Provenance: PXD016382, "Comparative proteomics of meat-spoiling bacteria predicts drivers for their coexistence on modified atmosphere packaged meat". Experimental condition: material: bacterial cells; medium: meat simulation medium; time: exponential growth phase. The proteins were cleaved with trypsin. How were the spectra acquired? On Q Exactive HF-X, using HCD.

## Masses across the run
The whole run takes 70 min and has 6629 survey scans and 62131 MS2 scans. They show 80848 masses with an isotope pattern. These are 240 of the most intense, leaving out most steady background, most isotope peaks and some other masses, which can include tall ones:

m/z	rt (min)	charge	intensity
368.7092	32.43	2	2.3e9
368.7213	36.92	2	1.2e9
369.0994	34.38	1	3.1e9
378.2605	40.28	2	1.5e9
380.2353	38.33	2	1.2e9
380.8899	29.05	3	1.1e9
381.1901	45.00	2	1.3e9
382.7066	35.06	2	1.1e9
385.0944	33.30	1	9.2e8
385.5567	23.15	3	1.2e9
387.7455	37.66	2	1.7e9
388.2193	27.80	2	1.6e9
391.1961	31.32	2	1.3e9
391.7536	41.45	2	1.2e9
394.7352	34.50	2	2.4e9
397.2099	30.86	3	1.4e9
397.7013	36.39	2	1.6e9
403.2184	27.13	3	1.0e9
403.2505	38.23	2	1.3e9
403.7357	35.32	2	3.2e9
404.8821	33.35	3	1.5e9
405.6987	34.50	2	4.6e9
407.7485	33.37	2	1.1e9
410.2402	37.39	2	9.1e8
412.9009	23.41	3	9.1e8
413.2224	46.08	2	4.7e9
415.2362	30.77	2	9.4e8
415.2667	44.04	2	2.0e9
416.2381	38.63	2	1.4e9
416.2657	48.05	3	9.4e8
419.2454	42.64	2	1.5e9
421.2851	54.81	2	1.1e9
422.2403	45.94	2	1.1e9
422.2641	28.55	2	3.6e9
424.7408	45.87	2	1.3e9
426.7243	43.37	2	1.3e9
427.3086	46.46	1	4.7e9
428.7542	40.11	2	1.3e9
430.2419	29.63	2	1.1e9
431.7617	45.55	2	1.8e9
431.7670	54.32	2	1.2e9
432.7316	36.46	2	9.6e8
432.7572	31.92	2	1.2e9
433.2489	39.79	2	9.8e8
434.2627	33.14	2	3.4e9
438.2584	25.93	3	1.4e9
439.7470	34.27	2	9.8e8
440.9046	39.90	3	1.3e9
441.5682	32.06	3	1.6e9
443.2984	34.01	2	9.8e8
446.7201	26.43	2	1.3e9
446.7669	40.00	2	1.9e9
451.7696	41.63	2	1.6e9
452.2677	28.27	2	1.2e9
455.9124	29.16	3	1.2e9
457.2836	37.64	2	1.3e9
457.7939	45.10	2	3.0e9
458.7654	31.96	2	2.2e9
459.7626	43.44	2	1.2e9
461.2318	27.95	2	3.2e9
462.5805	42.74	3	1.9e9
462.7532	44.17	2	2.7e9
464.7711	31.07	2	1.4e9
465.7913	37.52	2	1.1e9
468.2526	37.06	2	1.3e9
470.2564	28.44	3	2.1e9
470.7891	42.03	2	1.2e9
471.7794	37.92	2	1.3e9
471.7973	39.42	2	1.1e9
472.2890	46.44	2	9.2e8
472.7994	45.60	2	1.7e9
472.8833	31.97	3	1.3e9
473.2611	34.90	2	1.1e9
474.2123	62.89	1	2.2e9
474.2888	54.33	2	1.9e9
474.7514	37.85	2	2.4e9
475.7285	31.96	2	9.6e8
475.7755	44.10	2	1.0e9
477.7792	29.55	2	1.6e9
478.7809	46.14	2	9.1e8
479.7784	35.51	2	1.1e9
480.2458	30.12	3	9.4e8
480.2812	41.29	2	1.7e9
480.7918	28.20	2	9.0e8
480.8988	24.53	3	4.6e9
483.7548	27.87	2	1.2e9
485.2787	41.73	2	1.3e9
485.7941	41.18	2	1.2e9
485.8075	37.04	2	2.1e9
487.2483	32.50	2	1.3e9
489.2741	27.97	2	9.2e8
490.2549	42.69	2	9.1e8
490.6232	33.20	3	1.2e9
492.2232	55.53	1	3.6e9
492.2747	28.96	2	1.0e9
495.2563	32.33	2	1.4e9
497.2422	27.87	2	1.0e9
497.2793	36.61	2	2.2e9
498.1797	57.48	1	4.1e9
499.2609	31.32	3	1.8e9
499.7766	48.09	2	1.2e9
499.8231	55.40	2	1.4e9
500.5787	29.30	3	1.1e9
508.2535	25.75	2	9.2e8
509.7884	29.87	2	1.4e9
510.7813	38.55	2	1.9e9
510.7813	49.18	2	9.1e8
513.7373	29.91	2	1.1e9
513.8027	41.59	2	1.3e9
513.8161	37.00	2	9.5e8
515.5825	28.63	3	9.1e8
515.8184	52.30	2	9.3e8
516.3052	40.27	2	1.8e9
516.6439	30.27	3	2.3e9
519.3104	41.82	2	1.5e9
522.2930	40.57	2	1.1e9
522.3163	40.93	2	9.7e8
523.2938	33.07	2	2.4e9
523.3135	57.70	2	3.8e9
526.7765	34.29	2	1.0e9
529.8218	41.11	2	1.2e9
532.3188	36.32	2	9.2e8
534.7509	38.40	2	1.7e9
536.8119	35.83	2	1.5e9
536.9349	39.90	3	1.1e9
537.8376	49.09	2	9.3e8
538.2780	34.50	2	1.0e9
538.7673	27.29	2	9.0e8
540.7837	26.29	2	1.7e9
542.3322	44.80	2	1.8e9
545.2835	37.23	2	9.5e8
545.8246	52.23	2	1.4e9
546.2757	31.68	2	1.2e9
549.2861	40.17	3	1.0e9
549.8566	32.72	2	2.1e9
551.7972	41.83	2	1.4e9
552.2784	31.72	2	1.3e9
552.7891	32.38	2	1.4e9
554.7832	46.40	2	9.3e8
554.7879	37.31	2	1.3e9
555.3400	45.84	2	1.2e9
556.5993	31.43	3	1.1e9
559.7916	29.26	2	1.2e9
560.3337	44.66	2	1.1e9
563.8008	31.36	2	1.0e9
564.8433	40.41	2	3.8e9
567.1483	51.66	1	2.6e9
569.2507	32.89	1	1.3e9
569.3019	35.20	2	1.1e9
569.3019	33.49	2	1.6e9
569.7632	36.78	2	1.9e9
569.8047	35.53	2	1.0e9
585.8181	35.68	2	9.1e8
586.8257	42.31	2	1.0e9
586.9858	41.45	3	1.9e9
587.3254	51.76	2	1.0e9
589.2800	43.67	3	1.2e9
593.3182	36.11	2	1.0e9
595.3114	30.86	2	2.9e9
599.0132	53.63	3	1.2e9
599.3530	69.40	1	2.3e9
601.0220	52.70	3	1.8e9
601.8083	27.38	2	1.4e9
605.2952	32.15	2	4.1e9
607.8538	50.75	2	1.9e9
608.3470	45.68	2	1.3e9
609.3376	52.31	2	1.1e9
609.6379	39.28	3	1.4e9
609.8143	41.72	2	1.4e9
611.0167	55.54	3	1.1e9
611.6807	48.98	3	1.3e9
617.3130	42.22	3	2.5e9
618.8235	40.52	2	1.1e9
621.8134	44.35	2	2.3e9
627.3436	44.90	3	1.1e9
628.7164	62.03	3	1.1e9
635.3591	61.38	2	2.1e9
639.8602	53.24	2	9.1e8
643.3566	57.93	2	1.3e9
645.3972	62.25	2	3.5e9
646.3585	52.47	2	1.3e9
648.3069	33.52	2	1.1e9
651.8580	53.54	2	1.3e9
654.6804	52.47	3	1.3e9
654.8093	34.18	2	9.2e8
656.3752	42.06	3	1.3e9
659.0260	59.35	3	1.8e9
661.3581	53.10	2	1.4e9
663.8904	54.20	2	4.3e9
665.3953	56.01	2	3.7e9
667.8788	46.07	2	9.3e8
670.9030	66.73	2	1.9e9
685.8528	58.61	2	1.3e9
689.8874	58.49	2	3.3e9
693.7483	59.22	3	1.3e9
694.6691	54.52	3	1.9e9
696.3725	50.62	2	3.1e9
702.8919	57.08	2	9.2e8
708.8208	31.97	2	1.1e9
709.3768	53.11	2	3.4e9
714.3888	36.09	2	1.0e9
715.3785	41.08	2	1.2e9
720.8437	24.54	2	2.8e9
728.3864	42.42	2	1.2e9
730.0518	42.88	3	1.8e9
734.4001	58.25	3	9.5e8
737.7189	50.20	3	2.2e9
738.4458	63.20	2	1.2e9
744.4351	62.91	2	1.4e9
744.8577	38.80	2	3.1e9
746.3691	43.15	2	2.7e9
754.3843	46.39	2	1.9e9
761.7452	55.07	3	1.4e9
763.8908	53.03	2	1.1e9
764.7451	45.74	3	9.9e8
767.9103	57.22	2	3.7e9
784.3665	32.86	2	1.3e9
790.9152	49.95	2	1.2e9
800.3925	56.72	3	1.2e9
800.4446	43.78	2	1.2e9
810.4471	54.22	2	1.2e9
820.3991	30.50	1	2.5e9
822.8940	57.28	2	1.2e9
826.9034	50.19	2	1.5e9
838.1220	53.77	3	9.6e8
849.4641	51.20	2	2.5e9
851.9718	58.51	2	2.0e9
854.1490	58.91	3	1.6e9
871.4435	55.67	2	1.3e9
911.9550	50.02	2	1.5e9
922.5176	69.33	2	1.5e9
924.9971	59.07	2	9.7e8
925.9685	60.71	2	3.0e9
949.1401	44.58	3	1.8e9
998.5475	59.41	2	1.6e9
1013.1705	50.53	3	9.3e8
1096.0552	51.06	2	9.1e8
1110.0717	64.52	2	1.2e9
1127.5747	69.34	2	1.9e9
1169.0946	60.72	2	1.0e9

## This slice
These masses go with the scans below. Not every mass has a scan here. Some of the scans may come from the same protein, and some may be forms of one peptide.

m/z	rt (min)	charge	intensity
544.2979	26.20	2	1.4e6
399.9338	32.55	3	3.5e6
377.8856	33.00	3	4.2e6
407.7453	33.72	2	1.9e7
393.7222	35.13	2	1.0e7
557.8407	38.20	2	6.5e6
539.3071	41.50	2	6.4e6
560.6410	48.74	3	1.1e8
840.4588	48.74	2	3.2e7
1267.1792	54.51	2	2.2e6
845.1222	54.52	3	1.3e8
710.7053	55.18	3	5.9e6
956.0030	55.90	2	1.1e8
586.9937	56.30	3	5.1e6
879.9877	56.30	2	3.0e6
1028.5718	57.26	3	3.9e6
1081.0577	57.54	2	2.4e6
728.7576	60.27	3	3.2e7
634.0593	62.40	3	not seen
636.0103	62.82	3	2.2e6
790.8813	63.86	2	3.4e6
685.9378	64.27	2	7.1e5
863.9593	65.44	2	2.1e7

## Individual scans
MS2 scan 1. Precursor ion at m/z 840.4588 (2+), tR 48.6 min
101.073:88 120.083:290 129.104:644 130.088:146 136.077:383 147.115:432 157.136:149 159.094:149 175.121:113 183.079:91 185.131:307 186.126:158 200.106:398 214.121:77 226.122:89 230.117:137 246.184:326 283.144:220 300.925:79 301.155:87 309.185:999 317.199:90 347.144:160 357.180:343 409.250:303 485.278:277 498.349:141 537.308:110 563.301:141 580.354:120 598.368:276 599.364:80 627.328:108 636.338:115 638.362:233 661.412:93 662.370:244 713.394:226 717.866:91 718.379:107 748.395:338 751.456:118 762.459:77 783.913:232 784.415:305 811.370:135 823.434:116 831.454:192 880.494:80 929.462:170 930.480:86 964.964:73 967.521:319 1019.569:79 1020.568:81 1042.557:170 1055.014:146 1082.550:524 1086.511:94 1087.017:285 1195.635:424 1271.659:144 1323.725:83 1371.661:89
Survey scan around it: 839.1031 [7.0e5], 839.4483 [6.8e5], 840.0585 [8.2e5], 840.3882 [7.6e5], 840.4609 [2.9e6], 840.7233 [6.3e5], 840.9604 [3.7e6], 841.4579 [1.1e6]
First choice: LAGDKLDSEITQYVK 0.99
From: Cell shape-determining protein MreB (mreB, A0AAW9K1M6)
Assignments: [(101.073, "imm. Q"), (129.104, "y1-H2O"), (130.088, "y1-NH3"), (136.077, "imm. Y"), (147.115, "y1"), (157.136, "a2"), (185.131, "b2"), (230.117, "int. TQ"), (246.184, "y2"), (301.155, "int. GDK"), (357.180, "b4"), (409.250, "y3"), (485.278, "b5"), (537.308, "y4"), (563.301, "b11-H2O++"), (580.354, "b6-H2O"), (598.368, "b6"), (627.328, "b12-H2O++"), (636.338, "b12++"), (638.362, "y5"), (662.370, "y11++"), (713.394, "b7"), (717.866, "b13++"), (748.395, "y13++"), (751.456, "y6"), (783.913, "y14++"), (784.415, "y14++ iso1"), (831.454, "p-H2O++"), (880.494, "y7"), (929.462, "b9"), (967.521, "y8"), (1042.557, "b10"), (1082.550, "y9"), (1195.635, "y10"), (1271.659, "b12"), (1323.725, "y11")]

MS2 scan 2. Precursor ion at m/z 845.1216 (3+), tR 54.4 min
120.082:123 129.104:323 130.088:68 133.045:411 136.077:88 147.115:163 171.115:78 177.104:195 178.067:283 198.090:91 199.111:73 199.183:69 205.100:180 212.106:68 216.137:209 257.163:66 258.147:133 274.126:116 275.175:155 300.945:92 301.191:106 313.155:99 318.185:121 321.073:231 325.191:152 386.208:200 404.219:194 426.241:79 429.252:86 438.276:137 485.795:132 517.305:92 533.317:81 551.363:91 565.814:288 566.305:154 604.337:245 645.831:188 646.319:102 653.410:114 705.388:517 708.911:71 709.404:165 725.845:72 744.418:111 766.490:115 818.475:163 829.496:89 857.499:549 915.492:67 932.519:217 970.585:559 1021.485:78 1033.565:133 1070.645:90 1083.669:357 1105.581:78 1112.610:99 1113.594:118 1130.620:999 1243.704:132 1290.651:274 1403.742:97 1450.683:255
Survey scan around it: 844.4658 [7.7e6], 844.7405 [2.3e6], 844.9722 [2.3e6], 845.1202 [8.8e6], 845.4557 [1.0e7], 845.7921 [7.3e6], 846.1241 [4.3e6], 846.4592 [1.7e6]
First choice: GFLSKPNILIC(+57.02)C(+57.02)PTNITSIEQK 0.99
From: Cell shape-determining protein MreB (mreB, A0AAW9K1M6)
Assignments: [(120.082, "imm. F"), (129.104, "y1-H2O"), (130.088, "y1-NH3"), (133.045, "imm. C(cam)"), (147.115, "y1"), (171.115, "int. PT-CO"), (177.104, "a2"), (199.111, "int. PT"), (205.100, "b2"), (212.106, "int. PN"), (216.137, "int. SK"), (257.163, "y2-H2O"), (258.147, "y2-NH3"), (274.126, "int. IC(+57.02)"), (275.175, "y2"), (313.155, "int. PTN"), (318.185, "b3"), (321.073, "int. C(+57.02)C(+57.02)"), (325.191, "int. PNI"), (386.208, "y3-H2O"), (404.219, "y3"), (426.241, "int. PTNI"), (429.252, "b8++"), (438.276, "int. PNIL"), (485.795, "b9++"), (517.305, "y4"), (533.317, "b5"), (551.363, "int. PNILI"), (565.814, "y10++"), (604.337, "y5"), (645.831, "y11++"), (705.388, "y6"), (725.845, "y12++"), (744.418, "b7"), (818.475, "y7"), (857.499, "b8"), (915.492, "y8-NH3"), (932.519, "y8"), (970.585, "b9"), (1033.565, "y9"), (1083.669, "b10"), (1112.610, "y10-H2O"), (1113.594, "y10-NH3"), (1130.620, "y10"), (1243.704, "b11"), (1290.651, "y11"), (1403.742, "b12"), (1450.683, "y12")]

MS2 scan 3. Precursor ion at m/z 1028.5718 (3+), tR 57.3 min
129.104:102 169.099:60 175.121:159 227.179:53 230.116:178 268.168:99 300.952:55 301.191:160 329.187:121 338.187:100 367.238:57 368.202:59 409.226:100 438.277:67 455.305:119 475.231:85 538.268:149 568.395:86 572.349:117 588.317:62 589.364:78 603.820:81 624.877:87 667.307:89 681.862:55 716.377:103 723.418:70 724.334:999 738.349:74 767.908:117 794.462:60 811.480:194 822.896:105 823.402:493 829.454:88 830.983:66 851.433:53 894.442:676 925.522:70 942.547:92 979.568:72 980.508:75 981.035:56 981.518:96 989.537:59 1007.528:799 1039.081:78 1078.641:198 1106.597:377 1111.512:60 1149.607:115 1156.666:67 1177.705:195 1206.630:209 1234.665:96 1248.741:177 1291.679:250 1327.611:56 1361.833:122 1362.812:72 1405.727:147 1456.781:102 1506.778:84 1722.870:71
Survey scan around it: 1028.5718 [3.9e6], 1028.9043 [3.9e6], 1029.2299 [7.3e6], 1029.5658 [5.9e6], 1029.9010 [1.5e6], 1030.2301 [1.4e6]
First choice: GKGIVLNEPAVVAIDTTNGQVLAVGEEAYR 0.90
From: Cell shape-determining protein MreB (mreB, A0AAW9K1M6)
Assignments: [(169.099, "b2-NH3"), (175.121, "y1"), (268.168, "int. PAV"), (338.187, "y2"), (367.238, "int. PAVV"), (409.226, "y3"), (438.277, "b5-NH3"), (455.305, "b5"), (538.268, "y4"), (568.395, "b6"), (589.364, "b12++"), (624.877, "b13++"), (667.307, "y5"), (724.334, "y6"), (811.480, "b8"), (823.402, "y7"), (830.983, "b17-H2O++"), (894.442, "y8"), (925.522, "b19++"), (979.568, "b10"), (981.035, "b20-NH3++"), (989.537, "b20++"), (1007.528, "y9"), (1039.081, "b21++"), (1078.641, "b11"), (1106.597, "y10"), (1177.705, "b12"), (1234.665, "y11"), (1248.741, "b13"), (1291.679, "y12"), (1361.833, "b14"), (1405.727, "y13"), (1506.778, "y14")]

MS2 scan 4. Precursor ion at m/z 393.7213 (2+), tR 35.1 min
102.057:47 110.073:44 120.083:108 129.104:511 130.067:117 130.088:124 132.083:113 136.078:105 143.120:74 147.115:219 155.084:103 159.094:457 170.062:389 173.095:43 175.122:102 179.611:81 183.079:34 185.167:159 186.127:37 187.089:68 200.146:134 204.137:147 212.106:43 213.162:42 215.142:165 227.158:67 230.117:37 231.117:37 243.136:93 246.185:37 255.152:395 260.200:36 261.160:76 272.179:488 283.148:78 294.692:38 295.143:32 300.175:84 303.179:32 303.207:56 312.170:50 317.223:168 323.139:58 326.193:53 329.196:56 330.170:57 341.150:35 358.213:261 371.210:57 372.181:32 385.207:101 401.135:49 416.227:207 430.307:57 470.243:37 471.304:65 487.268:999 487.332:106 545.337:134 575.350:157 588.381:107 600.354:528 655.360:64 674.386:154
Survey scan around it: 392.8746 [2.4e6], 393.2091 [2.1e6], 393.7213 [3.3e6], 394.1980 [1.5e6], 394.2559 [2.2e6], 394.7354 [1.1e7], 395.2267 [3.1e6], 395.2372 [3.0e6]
First choice: WLASGPR 0.99
From: Fumarate hydratase class II (fumC, A0AAW9KD45)
Assignments: [(159.094, "imm. W"), (175.122, "y1"), (255.152, "y2-NH3"), (272.179, "a2"), (300.175, "b2"), (312.170, "y3-NH3"), (329.196, "y3"), (371.210, "b3"), (385.207, "p-NH3++"), (416.227, "y4"), (470.243, "y5-NH3"), (487.268, "y5"), (600.354, "y6")]

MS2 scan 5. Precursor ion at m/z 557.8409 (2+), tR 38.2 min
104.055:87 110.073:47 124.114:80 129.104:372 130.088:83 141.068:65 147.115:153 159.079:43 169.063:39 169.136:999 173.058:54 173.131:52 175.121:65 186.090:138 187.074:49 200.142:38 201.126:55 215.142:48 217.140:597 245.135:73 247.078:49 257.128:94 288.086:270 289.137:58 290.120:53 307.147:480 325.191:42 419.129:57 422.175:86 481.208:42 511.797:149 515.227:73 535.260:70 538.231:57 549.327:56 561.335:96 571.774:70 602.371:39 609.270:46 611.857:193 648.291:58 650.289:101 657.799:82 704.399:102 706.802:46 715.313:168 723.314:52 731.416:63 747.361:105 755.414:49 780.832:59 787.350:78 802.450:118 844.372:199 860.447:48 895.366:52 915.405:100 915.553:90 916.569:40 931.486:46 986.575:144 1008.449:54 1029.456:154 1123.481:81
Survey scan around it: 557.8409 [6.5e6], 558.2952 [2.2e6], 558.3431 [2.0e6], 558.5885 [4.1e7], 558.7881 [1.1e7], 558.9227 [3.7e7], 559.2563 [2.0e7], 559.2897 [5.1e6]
First choice: KALAENLSLR 0.90
From: Fumarate hydratase class II (fumC, A0AAW9KD45)
Assignments: [(175.121, "y1"), (200.142, "b2"), (549.327, "p-NH3++"), (602.371, "y5"), (731.416, "y6"), (802.450, "y7"), (986.575, "y9")]

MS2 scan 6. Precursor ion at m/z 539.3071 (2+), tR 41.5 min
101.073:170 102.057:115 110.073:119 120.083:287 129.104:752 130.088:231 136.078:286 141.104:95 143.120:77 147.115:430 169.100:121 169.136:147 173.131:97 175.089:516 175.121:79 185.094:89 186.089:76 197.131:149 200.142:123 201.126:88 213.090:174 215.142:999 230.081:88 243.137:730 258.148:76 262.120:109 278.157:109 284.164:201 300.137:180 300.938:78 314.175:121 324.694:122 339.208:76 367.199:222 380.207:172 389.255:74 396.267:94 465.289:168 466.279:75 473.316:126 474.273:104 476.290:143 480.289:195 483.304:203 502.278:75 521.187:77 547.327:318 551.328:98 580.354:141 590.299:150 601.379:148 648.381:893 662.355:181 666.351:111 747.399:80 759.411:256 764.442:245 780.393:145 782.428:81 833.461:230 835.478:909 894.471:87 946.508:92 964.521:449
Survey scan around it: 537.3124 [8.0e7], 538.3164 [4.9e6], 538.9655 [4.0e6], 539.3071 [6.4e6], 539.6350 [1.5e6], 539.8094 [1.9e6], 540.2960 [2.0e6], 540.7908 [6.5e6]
First choice: IEAYQNLVK 0.99
From: Fumarate hydratase class II (fumC, A0AAW9KD45)
Assignments: [(101.073, "imm. Q"), (102.057, "imm. E"), (129.104, "y1-H2O"), (130.088, "y1-NH3"), (136.078, "imm. Y"), (147.115, "y1"), (215.142, "a2"), (243.137, "b2"), (314.175, "b3"), (473.316, "y4"), (601.379, "y5"), (764.442, "y6"), (835.478, "y7"), (946.508, "y8-H2O"), (964.521, "y8")]

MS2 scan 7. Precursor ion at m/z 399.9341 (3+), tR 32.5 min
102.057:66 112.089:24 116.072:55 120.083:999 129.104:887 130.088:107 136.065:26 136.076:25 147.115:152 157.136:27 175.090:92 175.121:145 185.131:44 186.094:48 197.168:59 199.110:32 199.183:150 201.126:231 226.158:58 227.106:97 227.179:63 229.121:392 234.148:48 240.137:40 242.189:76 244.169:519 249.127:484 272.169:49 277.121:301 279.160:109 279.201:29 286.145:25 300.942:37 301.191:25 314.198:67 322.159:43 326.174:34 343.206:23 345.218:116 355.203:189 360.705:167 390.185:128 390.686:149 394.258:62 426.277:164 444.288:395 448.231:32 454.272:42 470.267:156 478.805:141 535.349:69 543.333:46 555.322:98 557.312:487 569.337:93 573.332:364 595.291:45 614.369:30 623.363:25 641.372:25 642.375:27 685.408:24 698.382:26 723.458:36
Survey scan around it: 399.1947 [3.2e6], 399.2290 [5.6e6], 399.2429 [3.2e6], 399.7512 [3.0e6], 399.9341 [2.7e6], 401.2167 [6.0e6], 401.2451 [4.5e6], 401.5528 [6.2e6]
First choice: KIGISRPVISK 0.90
From: Sugar-binding transcriptional regulator (RAK27_09510, A0AAW9K355)
Assignments: [(112.089, "imm. R-NH3"), (129.104, "y1-H2O"), (130.088, "y1-NH3"), (147.115, "y1"), (234.148, "y2"), (242.189, "b2"), (394.258, "p-NH3+++"), (478.805, "y9++"), (535.349, "y10++")]

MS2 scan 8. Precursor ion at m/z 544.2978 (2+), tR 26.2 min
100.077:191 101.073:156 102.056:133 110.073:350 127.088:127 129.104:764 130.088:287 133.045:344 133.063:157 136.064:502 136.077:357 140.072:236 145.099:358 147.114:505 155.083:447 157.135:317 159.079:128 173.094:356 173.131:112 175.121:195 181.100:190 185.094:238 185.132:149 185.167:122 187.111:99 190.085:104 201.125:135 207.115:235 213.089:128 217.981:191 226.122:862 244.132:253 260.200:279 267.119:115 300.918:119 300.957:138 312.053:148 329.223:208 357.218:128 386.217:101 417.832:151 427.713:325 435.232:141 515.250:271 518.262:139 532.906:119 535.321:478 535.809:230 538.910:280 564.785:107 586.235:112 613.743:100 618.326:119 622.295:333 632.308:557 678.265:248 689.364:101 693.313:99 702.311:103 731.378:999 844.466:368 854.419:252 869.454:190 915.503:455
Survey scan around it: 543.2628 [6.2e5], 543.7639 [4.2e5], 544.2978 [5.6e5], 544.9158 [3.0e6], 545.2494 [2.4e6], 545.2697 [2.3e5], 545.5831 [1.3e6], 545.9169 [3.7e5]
First choice: ATAIVNEQNK 0.99
From: Fumarate hydratase class II (fumC, A0AAW9KD45)
Assignments: [(101.073, "imm. Q"), (102.056, "imm. E"), (129.104, "y1-H2O"), (130.088, "y1-NH3"), (145.099, "a2"), (147.114, "y1"), (155.083, "b2-H2O"), (173.094, "b2"), (226.122, "b3-H2O"), (244.132, "b3"), (329.223, "a4"), (357.218, "b4"), (518.262, "y4"), (632.308, "y5"), (731.378, "y6"), (844.466, "y7"), (915.503, "y8")]

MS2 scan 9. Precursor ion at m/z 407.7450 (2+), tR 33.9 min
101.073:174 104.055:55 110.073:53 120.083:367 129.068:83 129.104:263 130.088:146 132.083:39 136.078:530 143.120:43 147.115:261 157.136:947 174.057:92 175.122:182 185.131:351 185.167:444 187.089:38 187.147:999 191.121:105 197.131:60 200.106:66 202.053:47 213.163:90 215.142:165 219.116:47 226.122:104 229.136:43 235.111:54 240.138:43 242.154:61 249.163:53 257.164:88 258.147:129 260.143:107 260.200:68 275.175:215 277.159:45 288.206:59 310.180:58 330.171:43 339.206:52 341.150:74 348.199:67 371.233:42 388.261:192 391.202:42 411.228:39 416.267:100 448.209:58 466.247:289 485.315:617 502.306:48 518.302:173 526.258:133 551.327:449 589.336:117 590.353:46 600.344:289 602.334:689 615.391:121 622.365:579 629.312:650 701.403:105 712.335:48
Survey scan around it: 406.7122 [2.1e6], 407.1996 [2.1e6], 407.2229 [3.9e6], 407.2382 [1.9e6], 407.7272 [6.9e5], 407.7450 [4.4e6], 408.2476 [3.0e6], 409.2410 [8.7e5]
First choice: TLDPQIK 0.99
From: Fumarate hydratase class II (fumC, A0AAW9KD45)
Assignments: [(101.073, "imm. Q"), (129.104, "y1-H2O"), (130.088, "y1-NH3"), (147.115, "y1"), (187.147, "a2"), (197.131, "b2-H2O"), (215.142, "b2"), (260.200, "y2"), (330.171, "b3"), (339.206, "int. PQI"), (341.150, "int. DPQ"), (371.233, "y3-NH3"), (388.261, "y3"), (485.315, "y4"), (600.344, "y5")]

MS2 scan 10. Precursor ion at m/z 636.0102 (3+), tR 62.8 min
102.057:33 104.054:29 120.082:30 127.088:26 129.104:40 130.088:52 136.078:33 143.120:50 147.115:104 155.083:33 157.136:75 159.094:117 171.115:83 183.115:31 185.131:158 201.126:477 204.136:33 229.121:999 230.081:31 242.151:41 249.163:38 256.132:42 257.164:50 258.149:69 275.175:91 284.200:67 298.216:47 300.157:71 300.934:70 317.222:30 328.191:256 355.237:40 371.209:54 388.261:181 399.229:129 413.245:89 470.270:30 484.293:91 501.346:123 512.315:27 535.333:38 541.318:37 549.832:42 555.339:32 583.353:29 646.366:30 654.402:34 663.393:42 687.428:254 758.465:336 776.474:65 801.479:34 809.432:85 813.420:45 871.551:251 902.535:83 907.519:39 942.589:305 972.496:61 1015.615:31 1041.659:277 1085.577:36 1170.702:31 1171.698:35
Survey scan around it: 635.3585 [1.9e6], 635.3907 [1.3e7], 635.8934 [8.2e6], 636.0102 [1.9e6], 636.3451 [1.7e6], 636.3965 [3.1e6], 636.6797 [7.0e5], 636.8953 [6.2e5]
First choice: NDLDKNIWMLQAFIGK 0.90
From: DNA starvation/stationary phase protection protein (KII88_06740, A0AB35G0D5, Leuconostoc gelidum)
Assignments: [(104.054, "imm. M"), (120.082, "imm. F"), (129.104, "y1-H2O"), (130.088, "y1-NH3"), (147.115, "y1"), (159.094, "imm. W"), (204.136, "y2"), (230.081, "b2"), (317.222, "y3"), (535.333, "y5"), (646.366, "y6-NH3"), (663.393, "y6"), (776.474, "y7"), (813.420, "b7"), (907.519, "y8")]
Likely also present: VEVALAWLLQK, 2+, precursor 635.39. Ions: b2 229.121, y2 275.175, b3 328.191, y3 388.261, b4 399.229, y4 501.346, b5 512.315, b6 583.353, y5 687.428, y6 758.465, y7 871.551, y8 942.589, y9 1041.659, y10 1170.702

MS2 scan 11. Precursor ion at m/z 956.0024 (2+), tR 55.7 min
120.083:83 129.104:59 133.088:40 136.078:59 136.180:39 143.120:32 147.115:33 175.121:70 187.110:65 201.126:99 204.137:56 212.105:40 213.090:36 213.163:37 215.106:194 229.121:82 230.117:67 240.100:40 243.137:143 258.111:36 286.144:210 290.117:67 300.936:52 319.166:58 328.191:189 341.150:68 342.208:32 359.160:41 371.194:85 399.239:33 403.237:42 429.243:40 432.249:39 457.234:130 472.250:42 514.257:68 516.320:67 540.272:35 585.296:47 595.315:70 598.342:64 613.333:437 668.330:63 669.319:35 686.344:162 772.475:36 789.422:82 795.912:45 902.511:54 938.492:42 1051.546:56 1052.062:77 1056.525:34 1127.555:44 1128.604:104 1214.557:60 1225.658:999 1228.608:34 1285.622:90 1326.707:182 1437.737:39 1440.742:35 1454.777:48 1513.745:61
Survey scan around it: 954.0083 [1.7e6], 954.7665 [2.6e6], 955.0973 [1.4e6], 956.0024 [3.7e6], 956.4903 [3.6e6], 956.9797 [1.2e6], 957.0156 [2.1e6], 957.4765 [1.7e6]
First choice: DVLEQTPPELSADIIDR 0.99
From: Cell shape-determining protein MreB (mreB, A0AAW9K1M6)
Assignments: [(175.121, "y1"), (187.110, "a2"), (201.126, "int. LS"), (212.105, "int. QT-H2O"), (213.163, "int. VL"), (215.106, "b2"), (229.121, "int. DI"), (230.117, "int. QT"), (240.100, "int. EQ-H2O"), (243.137, "int. LE"), (258.111, "int. EQ"), (328.191, "b3"), (341.150, "int. EQT-H2O"), (342.208, "int. VLE"), (359.160, "int. EQT"), (403.237, "y3"), (429.243, "a4"), (457.234, "b4"), (472.250, "int. LEQT"), (516.320, "y4"), (585.296, "b5"), (595.315, "int. PPELSA"), (613.333, "y11++"), (668.330, "b6-H2O"), (669.319, "b6-NH3"), (686.344, "b6"), (789.422, "y7"), (902.511, "y8"), (1128.604, "y10"), (1225.658, "y11"), (1326.707, "y12"), (1437.737, "y13-NH3"), (1454.777, "y13")]

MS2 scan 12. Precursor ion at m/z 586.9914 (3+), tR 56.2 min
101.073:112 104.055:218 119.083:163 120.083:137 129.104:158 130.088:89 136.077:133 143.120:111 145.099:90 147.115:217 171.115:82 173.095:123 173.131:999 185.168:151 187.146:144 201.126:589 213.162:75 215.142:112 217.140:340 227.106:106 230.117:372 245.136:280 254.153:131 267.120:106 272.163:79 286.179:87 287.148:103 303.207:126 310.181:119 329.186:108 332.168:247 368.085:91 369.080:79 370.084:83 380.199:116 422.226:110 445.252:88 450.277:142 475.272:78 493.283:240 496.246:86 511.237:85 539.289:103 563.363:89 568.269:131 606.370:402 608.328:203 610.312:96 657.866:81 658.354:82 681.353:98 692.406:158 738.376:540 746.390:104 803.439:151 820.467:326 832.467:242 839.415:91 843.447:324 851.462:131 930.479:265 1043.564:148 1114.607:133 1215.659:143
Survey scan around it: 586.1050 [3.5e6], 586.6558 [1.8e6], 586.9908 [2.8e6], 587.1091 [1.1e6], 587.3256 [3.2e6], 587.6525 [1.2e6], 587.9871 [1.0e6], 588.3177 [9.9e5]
First choice: SLMLVTALSPHIGYEK 0.90
From: Fumarate hydratase class II (fumC, A0AAW9KD45)
Assignments: [(104.055, "imm. M"), (129.104, "y1-H2O"), (130.088, "y1-NH3"), (136.077, "imm. Y"), (147.115, "y1"), (173.131, "a2"), (201.126, "b2"), (254.153, "int. VTA-H2O"), (272.163, "int. VTA"), (286.179, "int. TAL"), (332.168, "b3"), (422.226, "y7++"), (445.252, "b4"), (496.246, "y4"), (608.328, "y11++"), (657.866, "y12++"), (746.390, "y6"), (843.447, "y7"), (930.479, "y8"), (1043.564, "y9"), (1114.607, "y10"), (1215.659, "y11")]

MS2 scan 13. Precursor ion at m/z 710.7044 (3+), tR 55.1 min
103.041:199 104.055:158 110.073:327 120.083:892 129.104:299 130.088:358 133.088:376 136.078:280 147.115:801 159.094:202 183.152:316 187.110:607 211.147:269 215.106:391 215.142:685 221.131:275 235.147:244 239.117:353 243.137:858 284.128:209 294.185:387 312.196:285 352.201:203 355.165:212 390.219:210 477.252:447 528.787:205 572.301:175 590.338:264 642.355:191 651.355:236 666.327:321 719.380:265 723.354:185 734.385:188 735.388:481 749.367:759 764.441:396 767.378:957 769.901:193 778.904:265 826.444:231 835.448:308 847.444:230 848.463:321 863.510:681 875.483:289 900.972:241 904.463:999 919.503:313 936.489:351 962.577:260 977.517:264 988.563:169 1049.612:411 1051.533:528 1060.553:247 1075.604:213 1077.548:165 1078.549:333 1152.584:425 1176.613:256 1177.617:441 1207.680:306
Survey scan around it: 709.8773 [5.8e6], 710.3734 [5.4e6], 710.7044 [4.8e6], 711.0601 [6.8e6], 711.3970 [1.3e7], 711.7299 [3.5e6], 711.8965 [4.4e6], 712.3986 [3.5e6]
First choice: THLQDATPLTFGQEISGWK via the M+1 peak 0.99
From: Fumarate hydratase class II (fumC, A0AAW9KD45)
Assignments: [(110.073, "imm. H"), (120.083, "imm. F"), (129.104, "y1-H2O"), (130.088, "y1-NH3"), (147.115, "y1"), (159.094, "imm. W"), (183.152, "int. PL-CO"), (211.147, "int. PL"), (215.142, "int. LT"), (239.117, "b2"), (243.137, "int. EI"), (294.185, "int. TPL-H2O"), (312.196, "int. TPL"), (352.201, "b3"), (390.219, "y3"), (477.252, "y4"), (590.338, "y5"), (666.327, "b6"), (719.380, "y6"), (749.367, "b7-H2O"), (767.378, "b7"), (847.444, "y7"), (904.463, "y8"), (977.517, "b9"), (1051.533, "y9"), (1060.553, "b10-H2O"), (1152.584, "y10")]

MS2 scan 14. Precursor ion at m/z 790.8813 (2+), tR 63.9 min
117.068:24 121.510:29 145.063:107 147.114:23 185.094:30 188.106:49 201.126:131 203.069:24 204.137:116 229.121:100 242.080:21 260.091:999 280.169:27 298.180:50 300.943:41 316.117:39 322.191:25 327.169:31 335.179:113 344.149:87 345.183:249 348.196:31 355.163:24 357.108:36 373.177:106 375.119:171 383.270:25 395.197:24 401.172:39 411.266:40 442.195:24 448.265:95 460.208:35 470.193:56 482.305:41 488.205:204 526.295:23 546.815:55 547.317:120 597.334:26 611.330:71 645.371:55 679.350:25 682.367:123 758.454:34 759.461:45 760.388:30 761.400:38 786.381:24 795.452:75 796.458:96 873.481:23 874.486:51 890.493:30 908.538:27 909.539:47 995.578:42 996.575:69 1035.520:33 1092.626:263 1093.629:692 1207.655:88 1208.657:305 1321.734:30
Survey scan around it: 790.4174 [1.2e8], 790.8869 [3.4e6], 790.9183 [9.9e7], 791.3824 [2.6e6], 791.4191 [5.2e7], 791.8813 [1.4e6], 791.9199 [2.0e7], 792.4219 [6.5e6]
First choice: AEDMVENIIEDFR 0.90
From: DNA starvation/stationary phase protection protein (KII88_06740, A0AB35G0D5, Leuconostoc gelidum)
Assignments: [(316.117, "b3"), (322.191, "y2"), (679.350, "y5"), (1035.520, "y8")]

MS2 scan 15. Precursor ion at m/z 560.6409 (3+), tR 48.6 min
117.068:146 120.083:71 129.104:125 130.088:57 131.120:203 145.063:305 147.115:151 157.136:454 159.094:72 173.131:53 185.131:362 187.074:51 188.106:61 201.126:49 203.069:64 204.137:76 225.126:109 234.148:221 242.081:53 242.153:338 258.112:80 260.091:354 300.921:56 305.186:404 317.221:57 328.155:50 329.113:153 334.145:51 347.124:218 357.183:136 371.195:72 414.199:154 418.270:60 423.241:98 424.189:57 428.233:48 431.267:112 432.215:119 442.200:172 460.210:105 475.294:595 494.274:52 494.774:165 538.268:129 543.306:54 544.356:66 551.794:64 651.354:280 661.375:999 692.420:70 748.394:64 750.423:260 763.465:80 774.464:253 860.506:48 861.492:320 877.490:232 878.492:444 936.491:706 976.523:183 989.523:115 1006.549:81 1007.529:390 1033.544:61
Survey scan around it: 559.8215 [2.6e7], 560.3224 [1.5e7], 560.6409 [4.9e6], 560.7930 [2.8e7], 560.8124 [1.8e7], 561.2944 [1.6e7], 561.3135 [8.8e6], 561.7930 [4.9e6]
The same neutral mass as scan 1, in a different charge state and at about the same time. The peaks in common include scan 1's b2, b4, y1 and y13++.
First choice: LAGDKLDSEITQYVK 0.90
From: Cell shape-determining protein MreB (mreB, A0AAW9K1M6)
Assignments: [(129.104, "y1-H2O"), (130.088, "y1-NH3"), (147.115, "y1"), (157.136, "a2"), (185.131, "b2"), (242.153, "b3"), (357.183, "b4"), (748.394, "y13++")]
Likely also present: SGDSLWGIASK, 2+, precursor 560.79. Ions: b2 145.063, y2 234.148, b3 260.091, y3 305.186, b4 347.124, y4 418.270, b5 460.210, y5 475.294, y6 661.375, y7 774.464, y8 861.492, y9 976.523, y10 1033.544

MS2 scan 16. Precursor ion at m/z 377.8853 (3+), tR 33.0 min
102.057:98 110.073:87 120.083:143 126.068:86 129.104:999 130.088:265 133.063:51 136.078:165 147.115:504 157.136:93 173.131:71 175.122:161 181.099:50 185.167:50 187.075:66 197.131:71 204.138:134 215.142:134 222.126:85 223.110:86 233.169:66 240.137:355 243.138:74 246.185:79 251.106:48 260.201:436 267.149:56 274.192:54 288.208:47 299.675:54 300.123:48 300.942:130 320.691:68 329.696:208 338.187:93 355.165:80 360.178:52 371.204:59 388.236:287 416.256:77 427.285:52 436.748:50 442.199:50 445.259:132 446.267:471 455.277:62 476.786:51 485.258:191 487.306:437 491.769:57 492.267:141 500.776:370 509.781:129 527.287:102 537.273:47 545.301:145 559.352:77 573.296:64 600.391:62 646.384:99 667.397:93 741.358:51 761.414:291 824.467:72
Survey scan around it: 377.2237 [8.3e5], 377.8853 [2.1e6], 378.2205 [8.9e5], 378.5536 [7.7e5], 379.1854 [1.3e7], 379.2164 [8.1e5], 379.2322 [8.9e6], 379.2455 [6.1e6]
First choice: IEKDSLGEIK 0.99
From: Fumarate hydratase class II (fumC, A0AAW9KD45)
Assignments: [(102.057, "imm. E"), (129.104, "y1-H2O"), (130.088, "y1-NH3"), (147.115, "y1"), (215.142, "a2"), (243.138, "b2"), (260.201, "y2"), (436.748, "y8-NH3++"), (445.259, "y8++"), (446.267, "y4"), (500.776, "y9-H2O++"), (509.781, "y9++"), (545.301, "a5"), (559.352, "y5"), (573.296, "b5"), (646.384, "y6"), (761.414, "y7")]

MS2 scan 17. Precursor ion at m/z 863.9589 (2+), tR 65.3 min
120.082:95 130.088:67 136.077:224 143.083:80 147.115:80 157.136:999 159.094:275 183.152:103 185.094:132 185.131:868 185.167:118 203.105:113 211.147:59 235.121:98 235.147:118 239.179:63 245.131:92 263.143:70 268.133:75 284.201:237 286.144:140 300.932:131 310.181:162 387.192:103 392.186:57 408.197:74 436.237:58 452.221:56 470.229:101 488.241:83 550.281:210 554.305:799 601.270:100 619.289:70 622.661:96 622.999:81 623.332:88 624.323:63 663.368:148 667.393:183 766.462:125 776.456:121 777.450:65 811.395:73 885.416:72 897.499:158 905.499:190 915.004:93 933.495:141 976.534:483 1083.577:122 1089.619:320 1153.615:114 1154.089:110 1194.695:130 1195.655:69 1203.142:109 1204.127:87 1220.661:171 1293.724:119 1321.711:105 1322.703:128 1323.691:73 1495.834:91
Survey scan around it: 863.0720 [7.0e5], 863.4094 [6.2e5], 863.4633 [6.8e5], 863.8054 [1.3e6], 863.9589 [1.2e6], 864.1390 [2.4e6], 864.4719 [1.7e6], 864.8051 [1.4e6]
First choice: not identified

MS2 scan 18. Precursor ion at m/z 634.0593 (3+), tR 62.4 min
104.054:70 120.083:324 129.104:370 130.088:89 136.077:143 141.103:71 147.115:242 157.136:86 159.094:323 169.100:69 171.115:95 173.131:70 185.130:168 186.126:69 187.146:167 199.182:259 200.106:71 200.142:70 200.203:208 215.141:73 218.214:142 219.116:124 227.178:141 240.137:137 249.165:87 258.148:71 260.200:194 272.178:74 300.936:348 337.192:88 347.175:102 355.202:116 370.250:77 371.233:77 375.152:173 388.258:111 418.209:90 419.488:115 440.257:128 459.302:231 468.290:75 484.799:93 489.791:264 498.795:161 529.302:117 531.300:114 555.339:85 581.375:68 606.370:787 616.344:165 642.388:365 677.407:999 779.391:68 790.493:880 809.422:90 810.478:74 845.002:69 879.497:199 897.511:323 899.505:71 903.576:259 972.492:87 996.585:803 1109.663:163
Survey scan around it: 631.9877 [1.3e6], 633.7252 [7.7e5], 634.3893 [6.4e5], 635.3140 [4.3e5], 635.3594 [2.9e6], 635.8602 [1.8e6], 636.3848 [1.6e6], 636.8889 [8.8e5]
First choice: IGTEKIPASVILAFAQLK via the M+1 peak 0.99
From: Fumarate hydratase class II (fumC, A0AAW9KD45)
Assignments: [(120.083, "imm. F"), (129.104, "y1-H2O"), (130.088, "y1-NH3"), (141.103, "int. PA-CO"), (147.115, "y1"), (157.136, "int. LA-CO"), (169.100, "int. PA"), (171.115, "b2"), (185.130, "int. LA"), (199.182, "int. IL-CO"), (200.106, "int. AQ"), (219.116, "int. AF"), (227.178, "int. IL"), (240.137, "int. EK-H2O"), (258.148, "int. EK"), (260.200, "y2"), (347.175, "int. FAQ"), (355.202, "int. PASV"), (370.250, "y3-H2O"), (371.233, "y3-NH3"), (388.258, "y3"), (440.257, "b9-H2O++"), (459.302, "y4"), (468.290, "int. EKIP"), (489.791, "b10-H2O++"), (498.795, "b10++"), (529.302, "b5"), (555.339, "b11++"), (581.375, "int. PASVIL"), (606.370, "y5"), (642.388, "b6"), (677.407, "y6"), (790.493, "y7"), (810.478, "b8"), (879.497, "b9-H2O"), (897.511, "b9"), (903.576, "y8"), (996.585, "b10"), (1109.663, "b11")]

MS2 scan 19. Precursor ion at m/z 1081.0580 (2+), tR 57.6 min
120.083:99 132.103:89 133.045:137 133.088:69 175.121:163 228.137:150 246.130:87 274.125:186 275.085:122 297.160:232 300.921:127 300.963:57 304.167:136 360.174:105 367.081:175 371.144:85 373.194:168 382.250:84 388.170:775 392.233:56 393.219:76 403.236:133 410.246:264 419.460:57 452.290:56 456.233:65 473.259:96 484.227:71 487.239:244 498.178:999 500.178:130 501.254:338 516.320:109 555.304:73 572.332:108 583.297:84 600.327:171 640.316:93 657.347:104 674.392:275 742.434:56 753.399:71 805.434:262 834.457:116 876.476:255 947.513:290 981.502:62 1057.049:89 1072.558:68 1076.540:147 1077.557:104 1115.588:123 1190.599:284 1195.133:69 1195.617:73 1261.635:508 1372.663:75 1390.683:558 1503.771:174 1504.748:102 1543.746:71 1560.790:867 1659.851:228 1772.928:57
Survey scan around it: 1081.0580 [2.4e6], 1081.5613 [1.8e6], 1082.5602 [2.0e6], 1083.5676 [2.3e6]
First choice: LNC(+57.02)LVGLEANEAAMGTLVER via the M+1 peak 0.98
From: Fumarate hydratase class II (fumC, A0AAW9KD45)
Assignments: [(133.045, "imm. C(cam)"), (175.121, "y1"), (228.137, "b2"), (246.130, "int. C(+57.02)L-CO"), (274.125, "int. C(+57.02)L"), (275.085, "int. NC(+57.02)"), (304.167, "y2"), (360.174, "a3"), (371.144, "b3-NH3"), (373.194, "int. C(+57.02)LV"), (388.170, "b3"), (403.236, "y3"), (473.259, "a4"), (484.227, "b4-NH3"), (487.239, "int. NC(+57.02)LV"), (501.254, "b4"), (516.320, "y4"), (572.332, "a5"), (583.297, "b5-NH3"), (600.327, "b5"), (640.316, "b6-NH3"), (657.347, "b6"), (674.392, "y6"), (805.434, "y7"), (876.476, "y8"), (947.513, "y9"), (1190.599, "y11"), (1261.635, "y12"), (1372.663, "y13-H2O"), (1390.683, "y13"), (1503.771, "y14"), (1543.746, "b15"), (1560.790, "y15"), (1659.851, "y16")]

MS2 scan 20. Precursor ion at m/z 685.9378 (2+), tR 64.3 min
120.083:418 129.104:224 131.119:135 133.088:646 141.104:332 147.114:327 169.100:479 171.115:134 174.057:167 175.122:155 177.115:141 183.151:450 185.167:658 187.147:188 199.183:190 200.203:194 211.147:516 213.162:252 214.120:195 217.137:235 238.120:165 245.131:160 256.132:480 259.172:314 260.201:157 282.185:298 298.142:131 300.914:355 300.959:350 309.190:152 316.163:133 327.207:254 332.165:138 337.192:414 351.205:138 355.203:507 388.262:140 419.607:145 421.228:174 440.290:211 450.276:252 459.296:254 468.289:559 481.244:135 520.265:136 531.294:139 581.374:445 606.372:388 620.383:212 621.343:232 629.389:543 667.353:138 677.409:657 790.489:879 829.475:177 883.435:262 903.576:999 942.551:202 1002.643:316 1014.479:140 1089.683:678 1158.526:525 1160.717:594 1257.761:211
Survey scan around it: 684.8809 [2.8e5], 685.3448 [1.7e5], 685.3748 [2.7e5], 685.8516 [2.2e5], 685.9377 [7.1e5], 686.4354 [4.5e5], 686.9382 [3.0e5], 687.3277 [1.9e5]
First choice: IPASVILAFAQLK 0.90
From: Fumarate hydratase class II (fumC, A0AAW9KD45)
Assignments: [(120.083, "imm. F"), (129.104, "y1-H2O"), (141.104, "int. PA-CO"), (147.114, "y1"), (169.100, "int. PA"), (183.151, "a2"), (185.167, "int. VI-CO"), (211.147, "b2"), (213.162, "int. VI"), (238.120, "int. PAS-H2O"), (256.132, "int. PAS"), (260.201, "y2"), (282.185, "b3"), (351.205, "b4-H2O"), (355.203, "int. PASV"), (388.262, "y3"), (440.290, "a5"), (450.276, "b5-H2O"), (459.296, "y4"), (468.289, "b5"), (581.374, "b6"), (606.372, "y5"), (620.383, "y12-H2O++"), (629.389, "y12++"), (677.409, "y6"), (790.489, "y7"), (903.576, "y8"), (1002.643, "y9"), (1089.683, "y10"), (1160.717, "y11"), (1257.761, "y12")]

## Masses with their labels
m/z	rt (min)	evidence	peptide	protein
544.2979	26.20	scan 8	ATAIVNEQNK	fumC
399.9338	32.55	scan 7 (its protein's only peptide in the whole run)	KIGISRPVISK	Sugar-binding transcriptional regulator (A0AAW9K355) (rests on one peptide)
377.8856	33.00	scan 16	IEKDSLGEIK	fumC
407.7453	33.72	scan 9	TLDPQIK	fumC
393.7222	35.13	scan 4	WLASGPR	fumC
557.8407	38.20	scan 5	KALAENLSLR	fumC
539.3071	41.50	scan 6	IEAYQNLVK	fumC
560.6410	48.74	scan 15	LAGDKLDSEITQYVK	mreB
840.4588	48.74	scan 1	LAGDKLDSEITQYVK	mreB
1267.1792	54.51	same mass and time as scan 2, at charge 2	GFLSKPNILIC(+57.02)C(+57.02)PTNITSIEQK	mreB
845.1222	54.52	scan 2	GFLSKPNILIC(+57.02)C(+57.02)PTNITSIEQK	mreB
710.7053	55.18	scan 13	THLQDATPLTFGQEISGWK via the M+1 peak	fumC
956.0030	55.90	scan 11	DVLEQTPPELSADIIDR	mreB
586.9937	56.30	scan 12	SLMLVTALSPHIGYEK	fumC
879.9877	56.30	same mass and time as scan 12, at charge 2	SLMLVTALSPHIGYEK	fumC
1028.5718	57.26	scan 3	GKGIVLNEPAVVAIDTTNGQVLAVGEEAYR	mreB
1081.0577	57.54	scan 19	LNC(+57.02)LVGLEANEAAMGTLVER via the M+1 peak	fumC
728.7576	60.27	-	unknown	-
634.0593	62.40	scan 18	IGTEKIPASVILAFAQLK via the M+1 peak	fumC
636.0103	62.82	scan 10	NDLDKNIWMLQAFIGK	DNA starvation/stationary phase protection protein (A0AB35G0D5)
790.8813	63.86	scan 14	AEDMVENIIEDFR	DNA starvation/stationary phase protection protein (A0AB35G0D5)
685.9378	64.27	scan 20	IPASVILAFAQLK	fumC
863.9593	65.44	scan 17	unknown	-

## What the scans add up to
- Scans 1, 2, 3, 11 and 15: 4 peptides of Cell shape-determining protein MreB (mreB, A0AAW9K1M6). These scans cover residues 20-49, 90-111, 176-190 and 260-276 of its 328 residues.
- Scans 4, 5, 6, 8, 9, 12, 13, 16, 18, 19 and 20: 11 peptides of Fumarate hydratase class II (fumC, A0AAW9KD45). These scans cover residues 10-19, 39-56, 58-74, 176-184, 188-206, 298-304, 386-421 and 428-437 of its 461 residues.
- Scans 10 and 14: 2 peptides of DNA starvation/stationary phase protection protein (KII88_06740, A0AB35G0D5, Leuconostoc gelidum). These scans cover residues 119-131 and 161-176 of its 190 residues.